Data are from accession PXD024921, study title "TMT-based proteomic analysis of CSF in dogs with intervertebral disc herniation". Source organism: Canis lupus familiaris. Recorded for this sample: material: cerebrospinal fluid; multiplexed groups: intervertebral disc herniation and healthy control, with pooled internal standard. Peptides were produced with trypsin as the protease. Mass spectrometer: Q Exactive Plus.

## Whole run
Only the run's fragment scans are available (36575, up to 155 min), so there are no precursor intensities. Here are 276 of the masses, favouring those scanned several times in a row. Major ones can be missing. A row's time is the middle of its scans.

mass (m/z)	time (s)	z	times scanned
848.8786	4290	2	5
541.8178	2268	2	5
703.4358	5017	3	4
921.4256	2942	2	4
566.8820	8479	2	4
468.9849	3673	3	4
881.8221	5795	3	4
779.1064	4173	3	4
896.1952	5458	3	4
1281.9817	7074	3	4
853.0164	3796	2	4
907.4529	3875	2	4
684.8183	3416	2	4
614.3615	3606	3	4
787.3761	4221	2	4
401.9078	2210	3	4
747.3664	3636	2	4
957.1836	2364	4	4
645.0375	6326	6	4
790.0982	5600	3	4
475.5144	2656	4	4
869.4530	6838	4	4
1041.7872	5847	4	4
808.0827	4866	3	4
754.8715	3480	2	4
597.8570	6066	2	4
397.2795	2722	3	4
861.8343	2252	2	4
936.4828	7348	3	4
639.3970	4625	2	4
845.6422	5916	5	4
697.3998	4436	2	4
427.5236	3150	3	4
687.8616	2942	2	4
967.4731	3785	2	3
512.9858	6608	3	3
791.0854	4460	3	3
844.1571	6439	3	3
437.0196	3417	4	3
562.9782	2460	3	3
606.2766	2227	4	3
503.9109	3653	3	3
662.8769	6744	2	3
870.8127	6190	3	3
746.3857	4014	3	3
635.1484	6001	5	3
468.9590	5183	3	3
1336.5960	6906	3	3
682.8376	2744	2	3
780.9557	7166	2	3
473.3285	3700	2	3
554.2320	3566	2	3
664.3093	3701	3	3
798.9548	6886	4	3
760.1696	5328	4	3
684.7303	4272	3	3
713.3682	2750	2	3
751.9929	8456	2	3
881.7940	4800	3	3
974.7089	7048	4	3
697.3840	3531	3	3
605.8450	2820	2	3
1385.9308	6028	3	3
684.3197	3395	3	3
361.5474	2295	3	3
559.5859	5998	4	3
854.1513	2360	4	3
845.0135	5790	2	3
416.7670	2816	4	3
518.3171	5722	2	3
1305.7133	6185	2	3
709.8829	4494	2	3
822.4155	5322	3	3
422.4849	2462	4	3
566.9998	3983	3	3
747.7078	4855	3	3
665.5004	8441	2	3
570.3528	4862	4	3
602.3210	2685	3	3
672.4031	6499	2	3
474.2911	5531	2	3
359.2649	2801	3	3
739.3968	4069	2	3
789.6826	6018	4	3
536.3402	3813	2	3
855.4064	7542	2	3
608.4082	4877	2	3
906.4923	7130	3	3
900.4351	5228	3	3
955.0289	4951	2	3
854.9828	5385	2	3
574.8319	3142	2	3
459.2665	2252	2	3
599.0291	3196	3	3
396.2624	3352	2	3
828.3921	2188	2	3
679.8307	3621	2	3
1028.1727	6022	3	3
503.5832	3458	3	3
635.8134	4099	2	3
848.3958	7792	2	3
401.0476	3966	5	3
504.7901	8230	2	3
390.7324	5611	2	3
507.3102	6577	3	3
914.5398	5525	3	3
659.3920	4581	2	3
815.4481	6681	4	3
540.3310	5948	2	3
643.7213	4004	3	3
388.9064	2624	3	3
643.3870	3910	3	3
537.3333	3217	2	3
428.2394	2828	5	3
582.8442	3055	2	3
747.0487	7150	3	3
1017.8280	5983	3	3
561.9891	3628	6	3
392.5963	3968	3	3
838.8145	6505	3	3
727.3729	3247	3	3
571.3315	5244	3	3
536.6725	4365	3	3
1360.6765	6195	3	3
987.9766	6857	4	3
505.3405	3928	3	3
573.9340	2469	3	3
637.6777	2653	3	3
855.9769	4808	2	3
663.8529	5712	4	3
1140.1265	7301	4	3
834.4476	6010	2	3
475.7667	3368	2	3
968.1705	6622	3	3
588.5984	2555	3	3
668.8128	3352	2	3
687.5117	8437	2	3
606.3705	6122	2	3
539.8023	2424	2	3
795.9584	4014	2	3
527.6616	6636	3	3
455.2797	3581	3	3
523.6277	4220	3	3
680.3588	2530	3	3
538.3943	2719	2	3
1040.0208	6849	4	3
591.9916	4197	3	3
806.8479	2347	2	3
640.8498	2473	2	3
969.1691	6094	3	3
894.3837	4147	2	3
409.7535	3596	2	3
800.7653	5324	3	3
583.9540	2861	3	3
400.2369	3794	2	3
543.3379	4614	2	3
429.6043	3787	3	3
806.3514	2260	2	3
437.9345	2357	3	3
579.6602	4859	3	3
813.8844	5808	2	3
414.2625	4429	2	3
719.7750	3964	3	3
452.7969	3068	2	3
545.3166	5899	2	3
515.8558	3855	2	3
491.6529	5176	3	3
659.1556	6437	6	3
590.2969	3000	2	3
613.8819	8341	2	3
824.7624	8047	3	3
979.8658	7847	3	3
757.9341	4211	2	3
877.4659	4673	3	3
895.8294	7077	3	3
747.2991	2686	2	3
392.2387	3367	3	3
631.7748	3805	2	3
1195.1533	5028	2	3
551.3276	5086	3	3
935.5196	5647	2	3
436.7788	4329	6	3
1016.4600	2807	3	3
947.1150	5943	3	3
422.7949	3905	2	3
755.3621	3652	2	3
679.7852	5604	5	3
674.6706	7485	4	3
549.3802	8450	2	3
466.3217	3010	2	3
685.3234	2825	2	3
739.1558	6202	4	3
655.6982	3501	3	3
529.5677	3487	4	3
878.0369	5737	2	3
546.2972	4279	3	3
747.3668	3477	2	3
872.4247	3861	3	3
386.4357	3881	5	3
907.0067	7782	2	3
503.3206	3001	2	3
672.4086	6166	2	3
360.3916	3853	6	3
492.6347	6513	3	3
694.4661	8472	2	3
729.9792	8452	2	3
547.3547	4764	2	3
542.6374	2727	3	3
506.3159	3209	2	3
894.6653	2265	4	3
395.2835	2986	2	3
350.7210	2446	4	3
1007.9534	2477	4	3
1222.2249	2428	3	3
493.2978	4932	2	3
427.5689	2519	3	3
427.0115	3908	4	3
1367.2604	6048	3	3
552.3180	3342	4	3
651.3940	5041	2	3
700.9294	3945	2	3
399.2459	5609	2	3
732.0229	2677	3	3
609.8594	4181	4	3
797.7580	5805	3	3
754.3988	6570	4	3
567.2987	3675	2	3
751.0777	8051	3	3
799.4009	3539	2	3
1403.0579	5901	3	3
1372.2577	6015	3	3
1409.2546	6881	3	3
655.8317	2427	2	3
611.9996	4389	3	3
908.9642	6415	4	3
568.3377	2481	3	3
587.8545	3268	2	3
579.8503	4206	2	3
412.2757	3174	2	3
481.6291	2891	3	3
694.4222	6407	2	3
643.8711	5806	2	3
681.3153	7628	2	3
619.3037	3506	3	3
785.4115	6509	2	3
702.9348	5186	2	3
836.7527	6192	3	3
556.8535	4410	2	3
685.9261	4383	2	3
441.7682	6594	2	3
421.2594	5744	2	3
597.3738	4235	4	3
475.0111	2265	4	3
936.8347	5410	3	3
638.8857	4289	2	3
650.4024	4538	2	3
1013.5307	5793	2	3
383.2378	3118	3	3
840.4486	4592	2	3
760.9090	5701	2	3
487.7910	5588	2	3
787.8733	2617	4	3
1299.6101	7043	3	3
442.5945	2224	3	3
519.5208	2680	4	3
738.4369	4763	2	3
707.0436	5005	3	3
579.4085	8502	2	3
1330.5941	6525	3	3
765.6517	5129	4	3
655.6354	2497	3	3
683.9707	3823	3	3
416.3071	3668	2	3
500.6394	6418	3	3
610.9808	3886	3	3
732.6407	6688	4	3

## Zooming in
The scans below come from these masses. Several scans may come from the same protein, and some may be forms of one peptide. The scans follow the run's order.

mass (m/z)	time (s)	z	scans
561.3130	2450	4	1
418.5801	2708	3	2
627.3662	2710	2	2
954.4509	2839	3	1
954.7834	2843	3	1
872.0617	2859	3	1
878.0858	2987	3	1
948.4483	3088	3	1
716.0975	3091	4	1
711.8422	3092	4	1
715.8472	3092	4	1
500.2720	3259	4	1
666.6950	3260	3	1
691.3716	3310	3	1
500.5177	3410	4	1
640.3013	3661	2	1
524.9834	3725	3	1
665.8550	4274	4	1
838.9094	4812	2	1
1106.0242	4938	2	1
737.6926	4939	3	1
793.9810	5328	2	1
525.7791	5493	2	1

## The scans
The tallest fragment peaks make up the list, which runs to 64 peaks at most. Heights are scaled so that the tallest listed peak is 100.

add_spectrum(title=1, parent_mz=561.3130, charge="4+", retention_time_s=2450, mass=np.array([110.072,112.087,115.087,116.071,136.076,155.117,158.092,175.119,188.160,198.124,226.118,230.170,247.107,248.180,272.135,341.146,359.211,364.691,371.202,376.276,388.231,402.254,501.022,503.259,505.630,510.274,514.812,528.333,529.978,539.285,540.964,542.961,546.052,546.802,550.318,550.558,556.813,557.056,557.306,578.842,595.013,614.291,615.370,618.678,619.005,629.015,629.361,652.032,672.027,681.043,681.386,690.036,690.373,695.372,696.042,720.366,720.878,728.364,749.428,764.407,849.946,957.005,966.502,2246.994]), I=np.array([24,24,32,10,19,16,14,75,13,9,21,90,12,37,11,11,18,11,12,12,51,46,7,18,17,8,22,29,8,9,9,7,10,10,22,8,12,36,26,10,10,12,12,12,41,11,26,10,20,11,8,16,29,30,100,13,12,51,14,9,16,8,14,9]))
Likeliest peptide: [TMT6plex]-ESK[TMT6plex]PQAGTTRPQDVNR, probability 0.99
Peak assignments: 175.119 -> y1, 388.231 -> y3, 503.259 -> y4, 728.364 -> y6, 364.691 -> y6^2+, 720.366 -> y13^2+, 359.211 -> b1, 402.254 -> b3^2+, 514.812 -> b5^2+, 550.318 -> b6^2+, 578.842 -> b7^2+, 629.361 -> b8^2+, 505.630 -> b10^3+, 619.005 -> b13^3+, 652.032 -> b14^3+, 690.036 -> b15^3+, 158.092 -> y1-17, 272.135 -> y2-17, 371.202 -> y3-17, 614.291 -> y5-17, 749.428 -> b10-17^2+, 556.813 -> prec-18^4+, 557.056 -> prec-17^4+, 198.124 -> int(PQ-28), 226.118 -> int(PQ), 341.146 -> int(PQD), 112.087 -> immonium R-17, 230.170 -> intact tag, 557.306 -> prec-17^4+ 13C, 690.373 -> b15^3+ 13C

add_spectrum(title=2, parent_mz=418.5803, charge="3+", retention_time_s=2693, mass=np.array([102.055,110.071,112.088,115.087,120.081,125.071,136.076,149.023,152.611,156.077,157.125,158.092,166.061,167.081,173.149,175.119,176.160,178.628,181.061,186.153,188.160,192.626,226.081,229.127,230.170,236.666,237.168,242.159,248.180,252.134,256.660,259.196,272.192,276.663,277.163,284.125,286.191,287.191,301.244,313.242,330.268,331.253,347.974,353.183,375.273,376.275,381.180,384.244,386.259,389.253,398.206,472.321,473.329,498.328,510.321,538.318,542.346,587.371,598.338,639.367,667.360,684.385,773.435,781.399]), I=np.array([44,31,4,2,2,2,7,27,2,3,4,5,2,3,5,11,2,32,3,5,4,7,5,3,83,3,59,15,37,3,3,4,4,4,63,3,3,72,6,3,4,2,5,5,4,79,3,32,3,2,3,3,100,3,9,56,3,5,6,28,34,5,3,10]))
Likeliest peptide: [TMT6plex]-GPPGENPK[TMT6plex], probability 0.99
Peak assignments: 376.275 -> y1, 473.329 -> y2, 237.168 -> y2^2+, 587.371 -> y3, 773.435 -> y5, 287.191 -> b1, 384.244 -> b2, 538.318 -> b4, 667.360 -> b5, 781.399 -> b6, 259.196 -> a1, 510.321 -> a4, 639.367 -> a5, 252.134 -> int(PPG), 284.125 -> int(PGE), 102.055 -> immonium E, 230.170 -> intact tag

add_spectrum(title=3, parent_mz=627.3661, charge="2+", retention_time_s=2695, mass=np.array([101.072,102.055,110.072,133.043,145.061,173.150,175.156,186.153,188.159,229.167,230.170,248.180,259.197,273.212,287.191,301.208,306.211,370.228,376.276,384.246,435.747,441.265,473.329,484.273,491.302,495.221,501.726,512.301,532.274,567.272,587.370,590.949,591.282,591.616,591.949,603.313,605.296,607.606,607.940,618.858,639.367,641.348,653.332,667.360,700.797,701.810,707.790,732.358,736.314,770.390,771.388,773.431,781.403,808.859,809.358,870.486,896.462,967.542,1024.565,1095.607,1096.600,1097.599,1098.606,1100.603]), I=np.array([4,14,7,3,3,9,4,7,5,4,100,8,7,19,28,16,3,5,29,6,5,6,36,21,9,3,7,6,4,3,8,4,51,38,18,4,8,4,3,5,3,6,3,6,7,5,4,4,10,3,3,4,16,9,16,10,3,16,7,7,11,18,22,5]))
Same neutral mass as scan 2, in a different charge state and at about the same time. Recurring here: that scan's b1, b2, b5, b6, y1, y2, y3 and y5.
Likeliest peptide: [TMT6plex]-GPPGENPK[TMT6plex], probability 0.99
Peak assignments: 376.276 -> y1, 473.329 -> y2, 587.370 -> y3, 773.431 -> y5, 870.486 -> y6, 435.747 -> y6^2+, 967.542 -> y7, 484.273 -> y7^2+, 287.191 -> b1, 384.246 -> b2, 667.360 -> b5, 781.403 -> b6, 259.197 -> a1, 639.367 -> a5, 618.858 -> prec-17^2+, 495.221 -> int(PPGEN), 102.055 -> immonium E, 230.170 -> intact tag

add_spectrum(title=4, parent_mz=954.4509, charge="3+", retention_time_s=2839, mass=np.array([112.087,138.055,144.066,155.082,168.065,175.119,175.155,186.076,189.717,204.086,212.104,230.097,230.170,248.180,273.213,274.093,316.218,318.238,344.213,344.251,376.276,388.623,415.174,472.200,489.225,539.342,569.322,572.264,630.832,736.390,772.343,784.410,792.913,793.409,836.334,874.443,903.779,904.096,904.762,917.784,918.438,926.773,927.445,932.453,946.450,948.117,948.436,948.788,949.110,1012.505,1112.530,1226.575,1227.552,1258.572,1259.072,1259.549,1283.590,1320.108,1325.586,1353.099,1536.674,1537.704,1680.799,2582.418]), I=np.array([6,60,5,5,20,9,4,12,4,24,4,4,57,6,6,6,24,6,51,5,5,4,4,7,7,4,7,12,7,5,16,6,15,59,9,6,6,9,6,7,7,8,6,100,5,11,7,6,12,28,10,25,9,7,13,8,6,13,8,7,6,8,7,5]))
Likeliest peptide: [TMT6plex]-NPGASTTTSGRPNPGGVQDAEM[Oxidation]GPC[Carbamidomethyl]R selected as M+2, probability 0.80 or none of these, probability 0.20
Peak assignments: 175.119 -> y1, 489.225 -> y4, 836.334 -> y7, 1258.572 -> y25^2+, 344.213 -> b1, 569.322 -> b4, 784.410 -> b14^2+, 1012.505 -> b19^2+, 1112.530 -> b21^2+, 415.174 -> y3-17, 472.200 -> y4-17, 572.264 -> y5-64, 772.343 -> y7-64, 1325.586 -> y13-64, 1226.575 -> y25-64^2+, 316.218 -> a1, 932.453 -> prec-64^3+, 948.117 -> prec-17^3+, 212.104 -> int(PGG), 112.087 -> immonium R-17, 230.170 -> intact tag, 1259.072 -> y25^2+ 13C

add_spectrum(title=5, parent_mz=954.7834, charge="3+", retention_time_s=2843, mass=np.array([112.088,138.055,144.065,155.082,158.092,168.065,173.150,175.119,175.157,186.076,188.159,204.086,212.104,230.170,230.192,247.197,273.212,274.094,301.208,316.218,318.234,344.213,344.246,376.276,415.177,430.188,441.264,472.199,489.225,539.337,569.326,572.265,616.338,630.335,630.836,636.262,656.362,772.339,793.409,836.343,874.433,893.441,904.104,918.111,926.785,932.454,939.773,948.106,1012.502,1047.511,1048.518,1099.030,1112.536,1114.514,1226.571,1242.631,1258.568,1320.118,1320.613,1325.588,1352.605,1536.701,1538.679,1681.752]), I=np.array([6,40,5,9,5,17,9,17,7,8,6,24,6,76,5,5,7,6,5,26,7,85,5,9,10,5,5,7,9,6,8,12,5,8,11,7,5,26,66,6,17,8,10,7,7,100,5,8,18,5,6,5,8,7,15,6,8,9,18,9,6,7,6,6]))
Likeliest peptide: [TMT6plex]-NPGASTTTSGRPNPGGVQDAEM[Oxidation]GPC[Carbamidomethyl]R selected as M+3, probability 0.90
Peak assignments: 175.119 -> y1, 489.225 -> y4, 636.262 -> y5, 836.343 -> y7, 1258.568 -> y25^2+, 344.213 -> b1, 441.264 -> b2, 569.326 -> b4, 656.362 -> b5, 630.335 -> b11^2+, 1012.502 -> b19^2+, 1112.536 -> b21^2+, 158.092 -> y1-17, 415.177 -> y3-17, 472.199 -> y4-17, 572.265 -> y5-64, 772.339 -> y7-64, 1325.588 -> y13-64, 1226.571 -> y25-64^2+, 1242.631 -> b11-17, 316.218 -> a1, 932.454 -> prec-64^3+, 948.106 -> prec-17^3+, 212.104 -> int(PGG), 112.088 -> immonium R-17, 230.170 -> intact tag, 630.836 -> b11^2+ 13C

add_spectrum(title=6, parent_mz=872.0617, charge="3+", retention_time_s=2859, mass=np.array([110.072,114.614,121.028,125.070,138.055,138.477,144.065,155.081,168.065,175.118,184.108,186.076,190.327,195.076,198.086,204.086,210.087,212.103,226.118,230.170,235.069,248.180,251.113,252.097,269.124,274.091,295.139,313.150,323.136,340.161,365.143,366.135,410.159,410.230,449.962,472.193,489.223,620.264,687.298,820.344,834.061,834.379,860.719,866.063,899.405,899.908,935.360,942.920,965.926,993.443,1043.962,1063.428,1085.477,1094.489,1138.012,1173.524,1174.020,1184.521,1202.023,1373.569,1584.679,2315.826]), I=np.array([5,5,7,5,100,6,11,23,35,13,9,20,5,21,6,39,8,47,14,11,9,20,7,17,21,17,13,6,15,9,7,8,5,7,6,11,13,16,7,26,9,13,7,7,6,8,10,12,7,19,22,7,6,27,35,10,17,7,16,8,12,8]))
Likeliest peptide: NPGASTTTSGRPNPGGVQDAEMGPC[Carbamidomethyl]R, probability 0.99
Peak assignments: 175.118 -> y1, 489.223 -> y4, 620.264 -> y5, 820.344 -> y7, 935.360 -> y8, 1063.428 -> y9, 1373.569 -> y13, 687.298 -> y13^2+, 1584.679 -> y15, 899.405 -> y17^2+, 942.920 -> y18^2+, 993.443 -> y19^2+, 1043.962 -> y20^2+, 1094.489 -> y21^2+, 1138.012 -> y22^2+, 1173.524 -> y23^2+, 1202.023 -> y24^2+, 212.103 -> b2, 269.124 -> b3, 340.161 -> b4, 472.193 -> y4-17, 1085.477 -> y21-18^2+, 195.076 -> b2-17, 251.113 -> b3-18, 252.097 -> b3-17, 323.136 -> b4-17, 410.159 -> b5-17, 184.108 -> a2, 866.063 -> prec-18^3+, 155.081 -> int(PG), 226.118 -> int(PGA), 313.150 -> int(PGAS), 899.908 -> y17^2+ 13C, 1174.020 -> y23^2+ 13C

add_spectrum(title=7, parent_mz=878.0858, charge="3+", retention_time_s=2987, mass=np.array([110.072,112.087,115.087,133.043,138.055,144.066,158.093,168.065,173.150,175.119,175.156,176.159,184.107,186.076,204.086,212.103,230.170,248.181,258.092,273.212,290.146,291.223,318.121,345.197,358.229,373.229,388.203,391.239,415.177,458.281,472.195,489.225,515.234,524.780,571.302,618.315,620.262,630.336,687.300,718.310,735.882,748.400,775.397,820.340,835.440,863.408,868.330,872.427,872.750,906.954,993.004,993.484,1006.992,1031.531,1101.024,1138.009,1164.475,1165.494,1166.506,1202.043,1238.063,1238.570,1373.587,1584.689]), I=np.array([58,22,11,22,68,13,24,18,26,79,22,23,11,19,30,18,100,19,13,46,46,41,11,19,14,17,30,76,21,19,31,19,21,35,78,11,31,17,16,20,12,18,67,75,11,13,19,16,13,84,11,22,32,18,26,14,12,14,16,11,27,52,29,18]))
Compared with scan 6, this peptide measures about 18.07 Da heavier. Shared peaks include that scan's y1, y4, y5, y7, y13, y13^2+, y15 and y22^2+. Shifted by that mass: scan 6's b4 to 358.229 (b2 here).
Likeliest peptide: [TMT6plex]-GASTTTSGRPNPGGVQDAEMGPC[Carbamidomethyl]R, probability 0.90
Peak assignments: 175.119 -> y1, 489.225 -> y4, 620.262 -> y5, 820.340 -> y7, 1373.587 -> y13, 687.300 -> y13^2+, 1584.689 -> y15, 1138.009 -> y22^2+, 358.229 -> b2, 748.400 -> b6, 835.440 -> b7, 524.780 -> b9^2+, 630.336 -> b11^2+, 735.882 -> b14^2+, 906.954 -> b17^2+, 1006.992 -> b19^2+, 1101.024 -> b21^2+, 158.093 -> y1-17, 318.121 -> y2-17, 415.177 -> y3-17, 472.195 -> y4-17, 1031.531 -> b9-17, 212.103 -> int(PGG), 112.087 -> immonium R-17, 133.043 -> immonium C(cam), 230.170 -> intact tag

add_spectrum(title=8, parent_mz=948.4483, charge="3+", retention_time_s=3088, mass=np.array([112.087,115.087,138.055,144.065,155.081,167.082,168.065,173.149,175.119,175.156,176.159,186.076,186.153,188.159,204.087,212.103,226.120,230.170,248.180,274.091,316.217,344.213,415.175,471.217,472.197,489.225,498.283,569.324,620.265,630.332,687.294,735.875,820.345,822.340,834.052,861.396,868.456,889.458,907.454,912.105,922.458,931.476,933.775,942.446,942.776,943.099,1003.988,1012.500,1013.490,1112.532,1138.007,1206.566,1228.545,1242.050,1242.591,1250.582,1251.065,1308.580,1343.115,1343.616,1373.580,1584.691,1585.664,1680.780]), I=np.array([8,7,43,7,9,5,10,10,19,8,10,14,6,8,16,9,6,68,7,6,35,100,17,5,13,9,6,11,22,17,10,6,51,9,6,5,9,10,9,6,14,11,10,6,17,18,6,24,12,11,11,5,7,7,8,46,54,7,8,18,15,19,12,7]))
Compared with scan 6, the neutral mass is about 229.16 Da heavier. Shared peaks include scan 6's y1, y4, y5, y7, y13, y13^2+, y15 and y22^2+. Moved by the same mass: that scan's b3 to 498.283, b4 to 569.324.
Likeliest peptide: [TMT6plex]-NPGASTTTSGRPNPGGVQDAEMGPC[Carbamidomethyl]R, probability 0.90
Peak assignments: 175.119 -> y1, 489.225 -> y4, 620.265 -> y5, 820.345 -> y7, 1373.580 -> y13, 687.294 -> y13^2+, 1584.691 -> y15, 1138.007 -> y22^2+, 1250.582 -> y25^2+, 834.052 -> y25^3+, 344.213 -> b1, 498.283 -> b3, 569.324 -> b4, 630.332 -> b11^2+, 735.875 -> b13^2+, 1012.500 -> b19^2+, 1112.532 -> b21^2+, 1206.566 -> b23^2+, 415.175 -> y3-17, 472.197 -> y4-17, 1242.050 -> y25-17^2+, 1003.988 -> b19-17^2+, 316.217 -> a1, 942.446 -> prec-18^3+, 942.776 -> prec-17^3+, 155.081 -> int(PG), 212.103 -> int(PN), 226.120 -> int(PGA), 112.087 -> immonium R-17, 230.170 -> intact tag

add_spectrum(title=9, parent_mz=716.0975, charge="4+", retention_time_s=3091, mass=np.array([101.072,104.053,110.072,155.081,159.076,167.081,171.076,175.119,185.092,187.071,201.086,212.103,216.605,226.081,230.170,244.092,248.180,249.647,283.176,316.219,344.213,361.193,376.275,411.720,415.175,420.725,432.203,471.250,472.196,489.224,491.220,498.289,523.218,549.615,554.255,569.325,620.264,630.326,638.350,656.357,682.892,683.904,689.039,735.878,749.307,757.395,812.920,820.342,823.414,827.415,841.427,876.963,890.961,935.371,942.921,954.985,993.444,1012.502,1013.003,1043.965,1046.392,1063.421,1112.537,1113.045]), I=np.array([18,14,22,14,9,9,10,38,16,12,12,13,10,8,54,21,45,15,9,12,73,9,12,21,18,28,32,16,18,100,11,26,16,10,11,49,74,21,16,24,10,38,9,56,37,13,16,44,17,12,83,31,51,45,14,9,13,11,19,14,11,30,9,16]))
Likeliest peptide: [TMT6plex]-NPGASTTTSGRPNP[Oxidation]GGVQDAEMGPC[Carbamidomethyl]R selected as M+2, probability 0.90
Peak assignments: 175.119 -> y1, 432.203 -> y3, 216.605 -> y3^2+, 489.224 -> y4, 620.264 -> y5, 749.307 -> y6, 820.342 -> y7, 935.371 -> y8, 1063.421 -> y9, 344.213 -> b1, 498.289 -> b3, 569.325 -> b4, 656.357 -> b5, 630.326 -> b11^2+, 735.878 -> b13^2+, 415.175 -> y3-17, 472.196 -> y4-17, 523.218 -> y9-18^2+, 638.350 -> b5-18, 841.427 -> b7-17, 316.219 -> a1, 155.081 -> int(PG), 159.076 -> int(AS), 171.076 -> int(P[Oxidation]G), 187.071 -> int(DA), 201.086 -> int(AE), 212.103 -> int(PN), 244.092 -> int(QD), 101.072 -> immonium Q, 104.053 -> immonium M, 230.170 -> intact tag

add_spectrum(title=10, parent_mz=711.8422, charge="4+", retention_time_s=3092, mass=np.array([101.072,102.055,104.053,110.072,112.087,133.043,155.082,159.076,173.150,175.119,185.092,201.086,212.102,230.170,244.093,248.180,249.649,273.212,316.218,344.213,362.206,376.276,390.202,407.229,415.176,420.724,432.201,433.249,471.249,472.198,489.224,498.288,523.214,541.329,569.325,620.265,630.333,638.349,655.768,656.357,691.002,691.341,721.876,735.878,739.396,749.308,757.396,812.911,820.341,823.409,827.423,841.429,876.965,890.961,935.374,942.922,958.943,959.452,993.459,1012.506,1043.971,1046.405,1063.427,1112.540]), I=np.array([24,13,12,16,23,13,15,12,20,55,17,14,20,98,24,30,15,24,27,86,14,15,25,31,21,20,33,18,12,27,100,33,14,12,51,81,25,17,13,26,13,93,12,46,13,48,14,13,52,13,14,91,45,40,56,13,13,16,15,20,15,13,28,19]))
Likeliest peptide: [TMT6plex]-NPGASTTTSGRPNPGGVQDAEMGPC[Carbamidomethyl]R selected as M+1, probability 0.99
Peak assignments: 175.119 -> y1, 432.201 -> y3, 489.224 -> y4, 620.265 -> y5, 749.308 -> y6, 820.341 -> y7, 935.374 -> y8, 1063.427 -> y9, 942.922 -> y18^2+, 993.459 -> y19^2+, 1043.971 -> y20^2+, 344.213 -> b1, 498.288 -> b3, 569.325 -> b4, 656.357 -> b5, 757.396 -> b6, 630.333 -> b11^2+, 735.878 -> b13^2+, 812.911 -> b15^2+, 841.429 -> b16^2+, 890.961 -> b17^2+, 1012.506 -> b19^2+, 1112.540 -> b21^2+, 415.176 -> y3-17, 472.198 -> y4-17, 1046.405 -> y9-17, 523.214 -> y9-18^2+, 638.349 -> b5-18, 739.396 -> b6-18, 316.218 -> a1, 541.329 -> a4, 155.082 -> int(PG), 159.076 -> int(AS), 201.086 -> int(AE), 212.102 -> int(PN), 244.093 -> int(QD), 101.072 -> immonium Q, 102.055 -> immonium E, 104.053 -> immonium M, 112.087 -> immonium R-17, 133.043 -> immonium C(cam), 230.170 -> intact tag

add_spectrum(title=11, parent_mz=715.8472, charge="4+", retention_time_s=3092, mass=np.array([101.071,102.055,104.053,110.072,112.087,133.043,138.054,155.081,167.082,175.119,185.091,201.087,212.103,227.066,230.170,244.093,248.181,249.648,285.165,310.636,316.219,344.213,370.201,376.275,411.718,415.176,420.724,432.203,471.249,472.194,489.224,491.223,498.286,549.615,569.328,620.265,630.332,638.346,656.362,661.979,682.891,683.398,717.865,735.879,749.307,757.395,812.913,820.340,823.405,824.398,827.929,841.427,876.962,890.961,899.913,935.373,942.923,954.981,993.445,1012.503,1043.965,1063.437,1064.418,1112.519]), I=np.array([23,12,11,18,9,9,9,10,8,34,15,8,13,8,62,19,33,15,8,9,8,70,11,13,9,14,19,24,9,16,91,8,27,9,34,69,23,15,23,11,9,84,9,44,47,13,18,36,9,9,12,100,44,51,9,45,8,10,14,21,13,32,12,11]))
Likeliest peptide: [TMT6plex]-NPGASTTTSGRPNP[Oxidation]GGVQDAEMGPC[Carbamidomethyl]R selected as M+1, probability 0.90
Peak assignments: 175.119 -> y1, 432.203 -> y3, 489.224 -> y4, 620.265 -> y5, 310.636 -> y5^2+, 749.307 -> y6, 820.340 -> y7, 935.373 -> y8, 1063.437 -> y9, 344.213 -> b1, 498.286 -> b3, 569.328 -> b4, 656.362 -> b5, 630.332 -> b11^2+, 735.879 -> b13^2+, 415.176 -> y3-17, 472.194 -> y4-17, 638.346 -> b5-18, 841.427 -> b7-17, 316.219 -> a1, 155.081 -> int(PG), 201.087 -> int(AE), 212.103 -> int(PN), 244.093 -> int(QD), 101.071 -> immonium Q, 102.055 -> immonium E, 104.053 -> immonium M, 112.087 -> immonium R-17, 133.043 -> immonium C(cam), 230.170 -> intact tag

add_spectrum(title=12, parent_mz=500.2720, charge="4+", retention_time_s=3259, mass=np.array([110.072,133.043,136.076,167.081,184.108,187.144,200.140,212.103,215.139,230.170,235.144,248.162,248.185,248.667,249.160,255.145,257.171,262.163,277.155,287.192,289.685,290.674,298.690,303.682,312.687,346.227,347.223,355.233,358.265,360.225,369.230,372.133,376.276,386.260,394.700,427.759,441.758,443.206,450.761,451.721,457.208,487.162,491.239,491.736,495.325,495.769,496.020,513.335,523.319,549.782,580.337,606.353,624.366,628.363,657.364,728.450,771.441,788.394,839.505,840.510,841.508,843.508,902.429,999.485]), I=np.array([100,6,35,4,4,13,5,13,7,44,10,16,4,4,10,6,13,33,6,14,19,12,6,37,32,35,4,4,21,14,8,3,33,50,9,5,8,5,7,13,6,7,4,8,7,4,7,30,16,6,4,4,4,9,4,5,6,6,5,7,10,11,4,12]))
Likeliest peptide: [TMT6plex]-GVHTLYVPNC[Carbamidomethyl]DHK[TMT6plex], probability 0.99
Peak assignments: 376.276 -> y1, 513.335 -> y2, 257.171 -> y2^2+, 628.363 -> y3, 788.394 -> y4, 394.700 -> y4^2+, 902.429 -> y5, 451.721 -> y5^2+, 999.485 -> y6, 549.782 -> y7^2+, 287.192 -> b1, 386.260 -> b2, 523.319 -> b3, 262.163 -> b3^2+, 624.366 -> b4, 312.687 -> b4^2+, 369.230 -> b5^2+, 450.761 -> b6^2+, 443.206 -> y5-17^2+, 491.239 -> y6-18^2+, 491.736 -> y6-17^2+, 606.353 -> b4-18, 303.682 -> b4-18^2+, 360.225 -> b5-18^2+, 441.758 -> b6-18^2+, 358.265 -> a2, 495.325 -> a3, 495.769 -> prec-18^4+, 496.020 -> prec-17^4+, 184.108 -> int(PN-28), 187.144 -> int(TL-28), 212.103 -> int(PN), 215.139 -> int(TL), 249.160 -> int(LY-28), 277.155 -> int(LY), 372.133 -> int(PNC[Carbamidomethyl]), 487.162 -> int(PNC[Carbamidomethyl]D), 110.072 -> immonium H, 133.043 -> immonium C(cam), 136.076 -> immonium Y, 230.170 -> intact tag

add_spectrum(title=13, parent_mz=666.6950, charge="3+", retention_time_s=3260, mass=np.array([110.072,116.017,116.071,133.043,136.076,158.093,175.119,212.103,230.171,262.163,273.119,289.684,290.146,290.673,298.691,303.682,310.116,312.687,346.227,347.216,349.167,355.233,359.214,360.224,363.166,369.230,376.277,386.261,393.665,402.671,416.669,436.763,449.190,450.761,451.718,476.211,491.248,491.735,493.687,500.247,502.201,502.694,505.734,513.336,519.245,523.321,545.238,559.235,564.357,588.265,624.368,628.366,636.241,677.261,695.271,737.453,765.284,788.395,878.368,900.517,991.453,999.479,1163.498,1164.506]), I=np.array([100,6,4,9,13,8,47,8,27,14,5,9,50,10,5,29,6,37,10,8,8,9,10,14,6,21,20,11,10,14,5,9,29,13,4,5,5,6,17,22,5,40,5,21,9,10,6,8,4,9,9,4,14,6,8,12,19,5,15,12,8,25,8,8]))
Same neutral mass as scan 12, at another charge and at about the same time. Shared peaks include that scan's b4^2+, b5^2+, b6^2+, y1, y2, y3, y4 and y5^2+.
Likeliest peptide: [TMT6plex]-GVHTLYVPNC[Carbamidomethyl]DHK[TMT6plex], probability 0.99
Peak assignments: 376.277 -> y1, 513.336 -> y2, 628.366 -> y3, 788.395 -> y4, 451.718 -> y5^2+, 500.247 -> y6^2+, 386.261 -> b2, 523.321 -> b3, 262.163 -> b3^2+, 624.368 -> b4, 312.687 -> b4^2+, 737.453 -> b5, 369.230 -> b5^2+, 900.517 -> b6, 450.761 -> b6^2+, 491.248 -> y6-18^2+, 491.735 -> y6-17^2+, 303.682 -> b4-18^2+, 360.224 -> b5-18^2+, 212.103 -> int(PN), 110.072 -> immonium H, 133.043 -> immonium C(cam), 136.076 -> immonium Y, 230.171 -> intact tag

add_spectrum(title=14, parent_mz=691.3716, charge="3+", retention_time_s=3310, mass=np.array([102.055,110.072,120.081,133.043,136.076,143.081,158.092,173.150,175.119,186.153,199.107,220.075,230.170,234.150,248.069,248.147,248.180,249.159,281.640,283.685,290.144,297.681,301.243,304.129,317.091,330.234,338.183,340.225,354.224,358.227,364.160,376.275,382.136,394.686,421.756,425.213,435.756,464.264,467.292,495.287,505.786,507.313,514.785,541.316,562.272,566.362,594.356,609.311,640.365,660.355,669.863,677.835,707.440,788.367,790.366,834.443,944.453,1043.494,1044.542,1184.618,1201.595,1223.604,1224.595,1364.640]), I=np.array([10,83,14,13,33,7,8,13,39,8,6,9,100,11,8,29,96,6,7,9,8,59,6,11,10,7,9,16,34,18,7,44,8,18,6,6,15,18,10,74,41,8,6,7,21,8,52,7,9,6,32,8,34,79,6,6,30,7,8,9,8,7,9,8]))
Likeliest peptide: [TMT6plex]-QHVIYGTVGVPEHSYR selected as M+1, probability 0.99
Peak assignments: 175.119 -> y1, 338.183 -> y2, 425.213 -> y3, 562.272 -> y4, 281.640 -> y4^2+, 788.367 -> y6, 394.686 -> y6^2+, 944.453 -> y8, 1201.595 -> y11, 358.227 -> b1, 495.287 -> b2, 248.147 -> b2^2+, 594.356 -> b3, 297.681 -> b3^2+, 707.440 -> b4, 354.224 -> b4^2+, 435.756 -> b5^2+, 464.264 -> b6^2+, 514.785 -> b7^2+, 158.092 -> y1-17, 505.786 -> b7-18^2+, 330.234 -> a1, 467.292 -> a2, 566.362 -> a3, 364.160 -> int(PEH), 102.055 -> immonium E, 110.072 -> immonium H, 136.076 -> immonium Y, 230.170 -> intact tag

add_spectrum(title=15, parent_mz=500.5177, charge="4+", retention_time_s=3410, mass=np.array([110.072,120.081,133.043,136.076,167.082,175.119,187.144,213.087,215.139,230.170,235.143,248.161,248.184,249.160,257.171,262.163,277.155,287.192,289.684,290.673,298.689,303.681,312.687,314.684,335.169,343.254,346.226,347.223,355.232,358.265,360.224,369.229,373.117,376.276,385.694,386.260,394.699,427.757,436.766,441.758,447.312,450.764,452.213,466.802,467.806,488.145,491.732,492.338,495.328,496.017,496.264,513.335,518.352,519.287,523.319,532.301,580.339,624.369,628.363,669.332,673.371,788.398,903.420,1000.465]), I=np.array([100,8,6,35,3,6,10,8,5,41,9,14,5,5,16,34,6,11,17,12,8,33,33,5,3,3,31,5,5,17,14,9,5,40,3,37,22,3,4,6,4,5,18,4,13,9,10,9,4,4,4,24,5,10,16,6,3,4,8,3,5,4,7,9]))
Against scan 13, this peptide measures about 0.98 Da heavier. Shared peaks include that scan's b4, b4^2+, b5^2+, b6^2+, y1, y2, y3 and y4. Moved by the same mass, divided by the ion's charge: that scan's y5^2+ to 452.213.
Likeliest peptide: [TMT6plex]-GVHTLYVPN[Deamidated]C[Carbamidomethyl]DHK[TMT6plex], probability 0.99
Peak assignments: 376.276 -> y1, 513.335 -> y2, 257.171 -> y2^2+, 628.363 -> y3, 314.684 -> y3^2+, 788.398 -> y4, 394.699 -> y4^2+, 903.420 -> y5, 452.213 -> y5^2+, 1000.465 -> y6, 287.192 -> b1, 386.260 -> b2, 523.319 -> b3, 262.163 -> b3^2+, 624.369 -> b4, 312.687 -> b4^2+, 369.229 -> b5^2+, 450.764 -> b6^2+, 385.694 -> y4-18^2+, 491.732 -> y6-18^2+, 303.681 -> b4-18^2+, 360.224 -> b5-18^2+, 441.758 -> b6-18^2+, 358.265 -> a2, 495.328 -> a3, 496.017 -> prec-18^4+, 496.264 -> prec-17^4+, 187.144 -> int(TL-28), 213.087 -> int(PN[Deamidated]), 215.139 -> int(TL), 249.160 -> int(LY-28), 277.155 -> int(LY), 373.117 -> int(PN[Deamidated]C[Carbamidomethyl]), 488.145 -> int(PN[Deamidated]C[Carbamidomethyl]D), 110.072 -> immonium H, 133.043 -> immonium C(cam), 136.076 -> immonium Y, 230.170 -> intact tag

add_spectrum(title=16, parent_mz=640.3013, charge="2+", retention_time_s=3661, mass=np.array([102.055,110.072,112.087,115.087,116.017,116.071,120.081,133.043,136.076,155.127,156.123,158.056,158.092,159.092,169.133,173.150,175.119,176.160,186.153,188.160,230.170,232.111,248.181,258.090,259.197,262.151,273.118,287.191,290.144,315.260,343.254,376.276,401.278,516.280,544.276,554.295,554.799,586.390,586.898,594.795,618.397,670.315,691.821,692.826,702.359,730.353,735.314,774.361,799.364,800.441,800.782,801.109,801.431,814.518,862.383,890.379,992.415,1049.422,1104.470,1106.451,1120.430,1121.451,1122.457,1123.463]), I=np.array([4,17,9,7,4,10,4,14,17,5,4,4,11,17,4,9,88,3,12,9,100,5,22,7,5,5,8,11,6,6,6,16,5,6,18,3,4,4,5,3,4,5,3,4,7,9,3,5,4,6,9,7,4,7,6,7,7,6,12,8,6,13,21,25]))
Likeliest peptide: [TMT6plex]-GPC[Carbamidomethyl]WC[Carbamidomethyl]VDR selected as M+1, probability 0.98
Peak assignments: 175.119 -> y1, 290.144 -> y2, 735.314 -> y5, 992.415 -> y7, 287.191 -> b1, 544.276 -> b3, 730.353 -> b4, 890.379 -> b5, 1104.470 -> b7, 158.092 -> y1-17, 273.118 -> y2-17, 259.197 -> a1, 516.280 -> a3, 702.359 -> a4, 862.383 -> a5, 112.087 -> immonium R-17, 133.043 -> immonium C(cam), 159.092 -> immonium W, 230.170 -> intact tag

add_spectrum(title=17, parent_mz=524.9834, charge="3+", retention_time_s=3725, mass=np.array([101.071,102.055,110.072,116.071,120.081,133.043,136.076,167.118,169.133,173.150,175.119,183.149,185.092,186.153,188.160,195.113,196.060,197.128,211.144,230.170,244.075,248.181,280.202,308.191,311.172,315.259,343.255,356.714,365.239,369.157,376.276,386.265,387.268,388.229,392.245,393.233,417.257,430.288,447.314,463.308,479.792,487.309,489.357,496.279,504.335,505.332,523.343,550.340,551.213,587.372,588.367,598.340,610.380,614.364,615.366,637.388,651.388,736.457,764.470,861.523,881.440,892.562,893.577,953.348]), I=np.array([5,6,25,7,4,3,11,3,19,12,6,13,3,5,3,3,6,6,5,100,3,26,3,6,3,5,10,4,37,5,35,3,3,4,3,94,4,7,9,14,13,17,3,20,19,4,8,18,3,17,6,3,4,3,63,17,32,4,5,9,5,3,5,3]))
Likeliest peptide: [TMT6plex]-LSGQPPITSSK[TMT6plex], probability 0.99
Peak assignments: 376.276 -> y1, 463.308 -> y2, 550.340 -> y3, 651.388 -> y4, 764.470 -> y5, 861.523 -> y6, 479.792 -> y7^2+, 343.255 -> b1, 430.288 -> b2, 487.309 -> b3, 615.366 -> b4, 598.340 -> b4-17, 315.259 -> a1, 587.372 -> a4, 496.279 -> int(PPITS), 101.071 -> immonium Q, 230.170 -> intact tag

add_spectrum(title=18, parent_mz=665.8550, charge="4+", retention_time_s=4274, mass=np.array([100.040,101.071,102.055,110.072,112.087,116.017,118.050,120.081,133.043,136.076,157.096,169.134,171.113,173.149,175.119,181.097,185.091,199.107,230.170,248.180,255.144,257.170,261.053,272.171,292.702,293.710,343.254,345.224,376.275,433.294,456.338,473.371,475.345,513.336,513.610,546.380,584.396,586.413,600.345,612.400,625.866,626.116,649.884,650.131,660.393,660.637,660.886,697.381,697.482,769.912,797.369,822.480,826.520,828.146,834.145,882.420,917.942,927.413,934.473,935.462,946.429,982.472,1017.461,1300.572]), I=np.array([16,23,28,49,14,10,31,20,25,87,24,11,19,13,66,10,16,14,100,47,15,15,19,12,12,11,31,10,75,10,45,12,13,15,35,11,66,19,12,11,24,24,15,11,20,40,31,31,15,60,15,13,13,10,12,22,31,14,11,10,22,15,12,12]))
Likeliest peptide: [TMT6plex]-LIQLEAGIHRPADC[Carbamidomethyl]C[Carbamidomethyl]PNLTPR, probability 0.99
Peak assignments: 175.119 -> y1, 272.171 -> y2, 600.345 -> y5, 1017.461 -> y8, 1300.572 -> y11, 797.369 -> y13^2+, 882.420 -> y15^2+, 917.942 -> y16^2+, 982.472 -> y17^2+, 343.254 -> b1, 456.338 -> b2, 584.396 -> b3, 697.482 -> b4, 826.520 -> b5, 822.480 -> b13^2+, 255.144 -> y2-17, 101.071 -> immonium Q, 102.055 -> immonium E, 110.072 -> immonium H, 112.087 -> immonium R-17, 133.043 -> immonium C(cam), 230.170 -> intact tag

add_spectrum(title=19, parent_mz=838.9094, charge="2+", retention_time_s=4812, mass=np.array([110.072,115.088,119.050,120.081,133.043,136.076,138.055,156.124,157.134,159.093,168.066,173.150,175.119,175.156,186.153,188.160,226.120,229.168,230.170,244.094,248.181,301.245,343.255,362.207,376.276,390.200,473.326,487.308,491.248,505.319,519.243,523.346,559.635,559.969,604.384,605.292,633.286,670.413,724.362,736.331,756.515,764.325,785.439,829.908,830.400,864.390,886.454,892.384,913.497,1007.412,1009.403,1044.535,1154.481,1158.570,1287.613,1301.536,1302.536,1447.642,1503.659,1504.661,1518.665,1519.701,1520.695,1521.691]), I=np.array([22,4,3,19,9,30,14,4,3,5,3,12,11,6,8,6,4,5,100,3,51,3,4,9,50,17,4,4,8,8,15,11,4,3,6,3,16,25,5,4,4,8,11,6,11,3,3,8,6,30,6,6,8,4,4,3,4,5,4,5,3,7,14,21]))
Likeliest peptide: [TMT6plex]-C[Carbamidomethyl]ENMQDFFK[TMT6plex], probability 0.99
Peak assignments: 376.276 -> y1, 523.346 -> y2, 670.413 -> y3, 785.439 -> y4, 913.497 -> y5, 1044.535 -> y6, 1158.570 -> y7, 1287.613 -> y8, 390.200 -> b1, 519.243 -> b2, 633.286 -> b3, 764.325 -> b4, 892.384 -> b5, 1007.412 -> b6, 1154.481 -> b7, 1301.536 -> b8, 362.207 -> a1, 491.248 -> a2, 605.292 -> a3, 736.331 -> a4, 864.390 -> a5, 829.908 -> prec-18^2+, 830.400 -> prec-17^2+, 120.081 -> immonium F, 133.043 -> immonium C(cam), 230.170 -> intact tag, 1302.536 -> b8 13C

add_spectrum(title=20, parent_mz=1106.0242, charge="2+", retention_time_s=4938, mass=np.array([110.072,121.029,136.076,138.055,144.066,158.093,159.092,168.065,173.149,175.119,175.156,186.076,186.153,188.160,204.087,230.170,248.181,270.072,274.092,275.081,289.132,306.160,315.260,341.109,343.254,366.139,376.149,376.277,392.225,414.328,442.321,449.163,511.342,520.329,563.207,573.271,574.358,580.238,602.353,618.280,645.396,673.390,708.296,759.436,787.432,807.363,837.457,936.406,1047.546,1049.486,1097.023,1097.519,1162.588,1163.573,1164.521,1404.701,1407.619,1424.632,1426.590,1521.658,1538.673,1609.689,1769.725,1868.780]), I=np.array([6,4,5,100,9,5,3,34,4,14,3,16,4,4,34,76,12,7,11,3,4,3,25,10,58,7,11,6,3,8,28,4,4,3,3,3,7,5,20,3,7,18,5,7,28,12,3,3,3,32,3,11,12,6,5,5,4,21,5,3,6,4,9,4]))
Likeliest peptide: [TMT6plex]-LVC[Carbamidomethyl]ANPYDLEVQNC[Carbamidomethyl]MR, probability 0.90
Peak assignments: 175.119 -> y1, 306.160 -> y2, 580.238 -> y4, 708.296 -> y5, 807.363 -> y6, 936.406 -> y7, 1049.486 -> y8, 1164.521 -> y9, 1424.632 -> y11, 1538.673 -> y12, 1609.689 -> y13, 1769.725 -> y14, 1868.780 -> y15, 343.254 -> b1, 442.321 -> b2, 602.353 -> b3, 673.390 -> b4, 787.432 -> b5, 1047.546 -> b7, 1162.588 -> b8, 1404.701 -> b10, 158.093 -> y1-17, 289.132 -> y2-17, 449.163 -> y3-17, 563.207 -> y4-17, 1407.619 -> y11-17, 1521.658 -> y12-17, 315.260 -> a1, 414.328 -> a2, 574.358 -> a3, 645.396 -> a4, 759.436 -> a5, 1097.023 -> prec-18^2+, 1097.519 -> prec-17^2+, 275.081 -> int(NC[Carbamidomethyl]), 376.149 -> int(PYD), 618.280 -> int(PYDLE), 136.076 -> immonium Y, 230.170 -> intact tag

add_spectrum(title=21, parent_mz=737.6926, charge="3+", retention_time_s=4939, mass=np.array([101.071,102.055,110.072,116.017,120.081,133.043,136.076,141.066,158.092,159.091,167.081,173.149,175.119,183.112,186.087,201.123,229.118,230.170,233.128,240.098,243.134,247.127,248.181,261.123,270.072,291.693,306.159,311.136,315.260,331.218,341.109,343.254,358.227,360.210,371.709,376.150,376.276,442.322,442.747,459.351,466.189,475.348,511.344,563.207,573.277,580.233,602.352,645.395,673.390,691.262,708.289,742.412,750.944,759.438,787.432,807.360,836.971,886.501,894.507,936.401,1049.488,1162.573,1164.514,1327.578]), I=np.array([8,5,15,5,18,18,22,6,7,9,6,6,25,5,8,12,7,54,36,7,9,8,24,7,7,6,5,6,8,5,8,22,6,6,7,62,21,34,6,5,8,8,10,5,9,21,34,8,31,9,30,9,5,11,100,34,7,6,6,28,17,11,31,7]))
Same neutral mass as scan 20, in a different charge state and at about the same time. The peaks in common include scan 20's y1, y2, y4, y5, y6, y7, y8 and y9.
Likeliest peptide: [TMT6plex]-LVC[Carbamidomethyl]ANPYDLEVQNC[Carbamidomethyl]MR, probability 0.99
Peak assignments: 175.119 -> y1, 306.159 -> y2, 466.189 -> y3, 580.233 -> y4, 708.289 -> y5, 807.360 -> y6, 936.401 -> y7, 1049.488 -> y8, 1164.514 -> y9, 1327.578 -> y10, 343.254 -> b1, 442.322 -> b2, 602.352 -> b3, 673.390 -> b4, 787.432 -> b5, 1162.573 -> b8, 158.092 -> y1-17, 563.207 -> y4-17, 691.262 -> y5-17, 315.260 -> a1, 645.395 -> a4, 759.438 -> a5, 186.087 -> int(AN), 201.123 -> int(DL-28), 229.118 -> int(DL), 233.128 -> int(PY-28), 243.134 -> int(LE), 261.123 -> int(PY), 376.150 -> int(PYD), 101.071 -> immonium Q, 102.055 -> immonium E, 133.043 -> immonium C(cam), 136.076 -> immonium Y, 230.170 -> intact tag

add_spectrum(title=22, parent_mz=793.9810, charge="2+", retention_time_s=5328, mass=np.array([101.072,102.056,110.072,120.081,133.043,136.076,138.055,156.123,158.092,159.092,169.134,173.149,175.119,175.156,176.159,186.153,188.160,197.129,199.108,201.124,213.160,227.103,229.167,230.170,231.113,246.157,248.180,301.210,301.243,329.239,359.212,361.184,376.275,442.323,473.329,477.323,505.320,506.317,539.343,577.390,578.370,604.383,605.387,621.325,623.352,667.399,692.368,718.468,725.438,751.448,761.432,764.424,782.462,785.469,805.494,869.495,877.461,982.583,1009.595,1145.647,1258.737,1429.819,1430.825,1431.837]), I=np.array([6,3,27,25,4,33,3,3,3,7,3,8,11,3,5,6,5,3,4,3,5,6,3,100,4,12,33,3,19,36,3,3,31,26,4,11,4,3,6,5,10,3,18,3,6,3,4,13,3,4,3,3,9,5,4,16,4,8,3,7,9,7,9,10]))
Likeliest peptide: [TMT6plex]-VLYLSGFTTK[TMT6plex], probability 0.99
Peak assignments: 376.275 -> y1, 477.323 -> y2, 578.370 -> y3, 725.438 -> y4, 782.462 -> y5, 869.495 -> y6, 982.583 -> y7, 1145.647 -> y8, 1258.737 -> y9, 329.239 -> b1, 442.323 -> b2, 605.387 -> b3, 718.468 -> b4, 805.494 -> b5, 1009.595 -> b7, 301.243 -> a1, 577.390 -> a3, 785.469 -> prec-17^2+, 201.124 -> int(LS), 120.081 -> immonium F, 136.076 -> immonium Y, 230.170 -> intact tag

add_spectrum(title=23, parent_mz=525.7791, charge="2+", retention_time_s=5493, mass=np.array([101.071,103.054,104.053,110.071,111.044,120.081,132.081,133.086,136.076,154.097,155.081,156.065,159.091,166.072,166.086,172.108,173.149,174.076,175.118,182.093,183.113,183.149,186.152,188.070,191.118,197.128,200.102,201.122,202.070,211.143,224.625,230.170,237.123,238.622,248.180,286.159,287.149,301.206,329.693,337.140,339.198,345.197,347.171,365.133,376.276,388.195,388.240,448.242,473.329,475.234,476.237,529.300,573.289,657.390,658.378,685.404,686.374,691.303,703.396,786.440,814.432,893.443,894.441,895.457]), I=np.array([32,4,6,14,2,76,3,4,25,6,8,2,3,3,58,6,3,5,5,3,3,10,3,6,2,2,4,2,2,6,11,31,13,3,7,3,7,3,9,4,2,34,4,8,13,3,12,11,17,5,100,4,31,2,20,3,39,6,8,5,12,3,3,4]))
Likeliest peptide: [TMT6plex]-DMPIQAF, probability 0.98
Peak assignments: 166.086 -> y1, 237.123 -> y2, 345.197 -> b1, 476.237 -> b2, 573.289 -> b3, 686.374 -> b4, 814.432 -> b5, 347.171 -> y3-18, 448.242 -> a2, 658.378 -> a4, 786.440 -> a5, 172.108 -> int(QA-28), 183.149 -> int(PI-28), 200.102 -> int(QA), 211.143 -> int(PI), 101.071 -> immonium Q, 104.053 -> immonium M, 120.081 -> immonium F, 230.170 -> intact tag

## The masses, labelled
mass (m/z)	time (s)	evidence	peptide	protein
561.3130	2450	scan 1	[TMT6plex]-ESK[TMT6plex]PQAGTTRPQDVNR	IGFBP6
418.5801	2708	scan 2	[TMT6plex]-GPPGENPK[TMT6plex]	IGFBP6
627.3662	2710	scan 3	[TMT6plex]-GPPGENPK[TMT6plex]	IGFBP6
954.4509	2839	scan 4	[TMT6plex]-NPGASTTTSGRPNPGGVQDAEM[Oxidation]GPC[Carbamidomethyl]R selected as M+2 (uncertain)	IGFBP6, if the peptide is right
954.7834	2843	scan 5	[TMT6plex]-NPGASTTTSGRPNPGGVQDAEM[Oxidation]GPC[Carbamidomethyl]R selected as M+3	IGFBP6
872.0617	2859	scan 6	NPGASTTTSGRPNPGGVQDAEMGPC[Carbamidomethyl]R	IGFBP6
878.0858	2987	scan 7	[TMT6plex]-GASTTTSGRPNPGGVQDAEMGPC[Carbamidomethyl]R	IGFBP6
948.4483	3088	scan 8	[TMT6plex]-NPGASTTTSGRPNPGGVQDAEMGPC[Carbamidomethyl]R	IGFBP6
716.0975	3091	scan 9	[TMT6plex]-NPGASTTTSGRPNP[Oxidation]GGVQDAEMGPC[Carbamidomethyl]R selected as M+2	IGFBP6
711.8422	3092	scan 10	[TMT6plex]-NPGASTTTSGRPNPGGVQDAEMGPC[Carbamidomethyl]R selected as M+1	IGFBP6
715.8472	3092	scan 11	[TMT6plex]-NPGASTTTSGRPNP[Oxidation]GGVQDAEMGPC[Carbamidomethyl]R selected as M+1	IGFBP6
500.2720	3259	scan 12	[TMT6plex]-GVHTLYVPNC[Carbamidomethyl]DHK[TMT6plex]	IGFBP6
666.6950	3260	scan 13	[TMT6plex]-GVHTLYVPNC[Carbamidomethyl]DHK[TMT6plex]	IGFBP6
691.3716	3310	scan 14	[TMT6plex]-QHVIYGTVGVPEHSYR selected as M+1	THY1
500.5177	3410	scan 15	[TMT6plex]-GVHTLYVPN[Deamidated]C[Carbamidomethyl]DHK[TMT6plex]	IGFBP6
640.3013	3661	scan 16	[TMT6plex]-GPC[Carbamidomethyl]WC[Carbamidomethyl]VDR selected as M+1	IGFBP6
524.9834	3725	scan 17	[TMT6plex]-LSGQPPITSSK[TMT6plex]	THY1
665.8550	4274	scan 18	[TMT6plex]-LIQLEAGIHRPADC[Carbamidomethyl]C[Carbamidomethyl]PNLTPR	CCL23
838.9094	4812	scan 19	[TMT6plex]-C[Carbamidomethyl]ENMQDFFK[TMT6plex]	CCL23
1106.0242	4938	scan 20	[TMT6plex]-LVC[Carbamidomethyl]ANPYDLEVQNC[Carbamidomethyl]MR	CCL23
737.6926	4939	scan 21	[TMT6plex]-LVC[Carbamidomethyl]ANPYDLEVQNC[Carbamidomethyl]MR	CCL23
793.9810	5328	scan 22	[TMT6plex]-VLYLSGFTTK[TMT6plex]	THY1
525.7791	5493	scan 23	[TMT6plex]-DMPIQAF	CSN2 of Bos taurus, a contaminant

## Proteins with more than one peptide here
- Scans 1, 2, 3, 5, 6, 7, 8, 9, 10, 11, 12, 13, 15 and 16: 6 peptides of Insulin-like growth factor-binding protein 6 (IGFBP6, A0A8P0NSQ8). These scans cover residues 108-131, 137-162, 179-191 and 208-215 of its 303 residues. Scan 4 may belong here too.
- Scans 14, 17 and 22: 3 peptides of Thy-1 membrane glycoprotein (THY1, A0A8C0Z1H7). These scans cover residues 60-75, 88-97 and 108-118 of its 161 residues.
- Scans 18, 19, 20 and 21: 3 peptides of C-C motif chemokine ligand 23 (CCL23, A0A8C0RPY4). These scans cover residues 37-57, 61-69 and 88-103 of its 119 residues.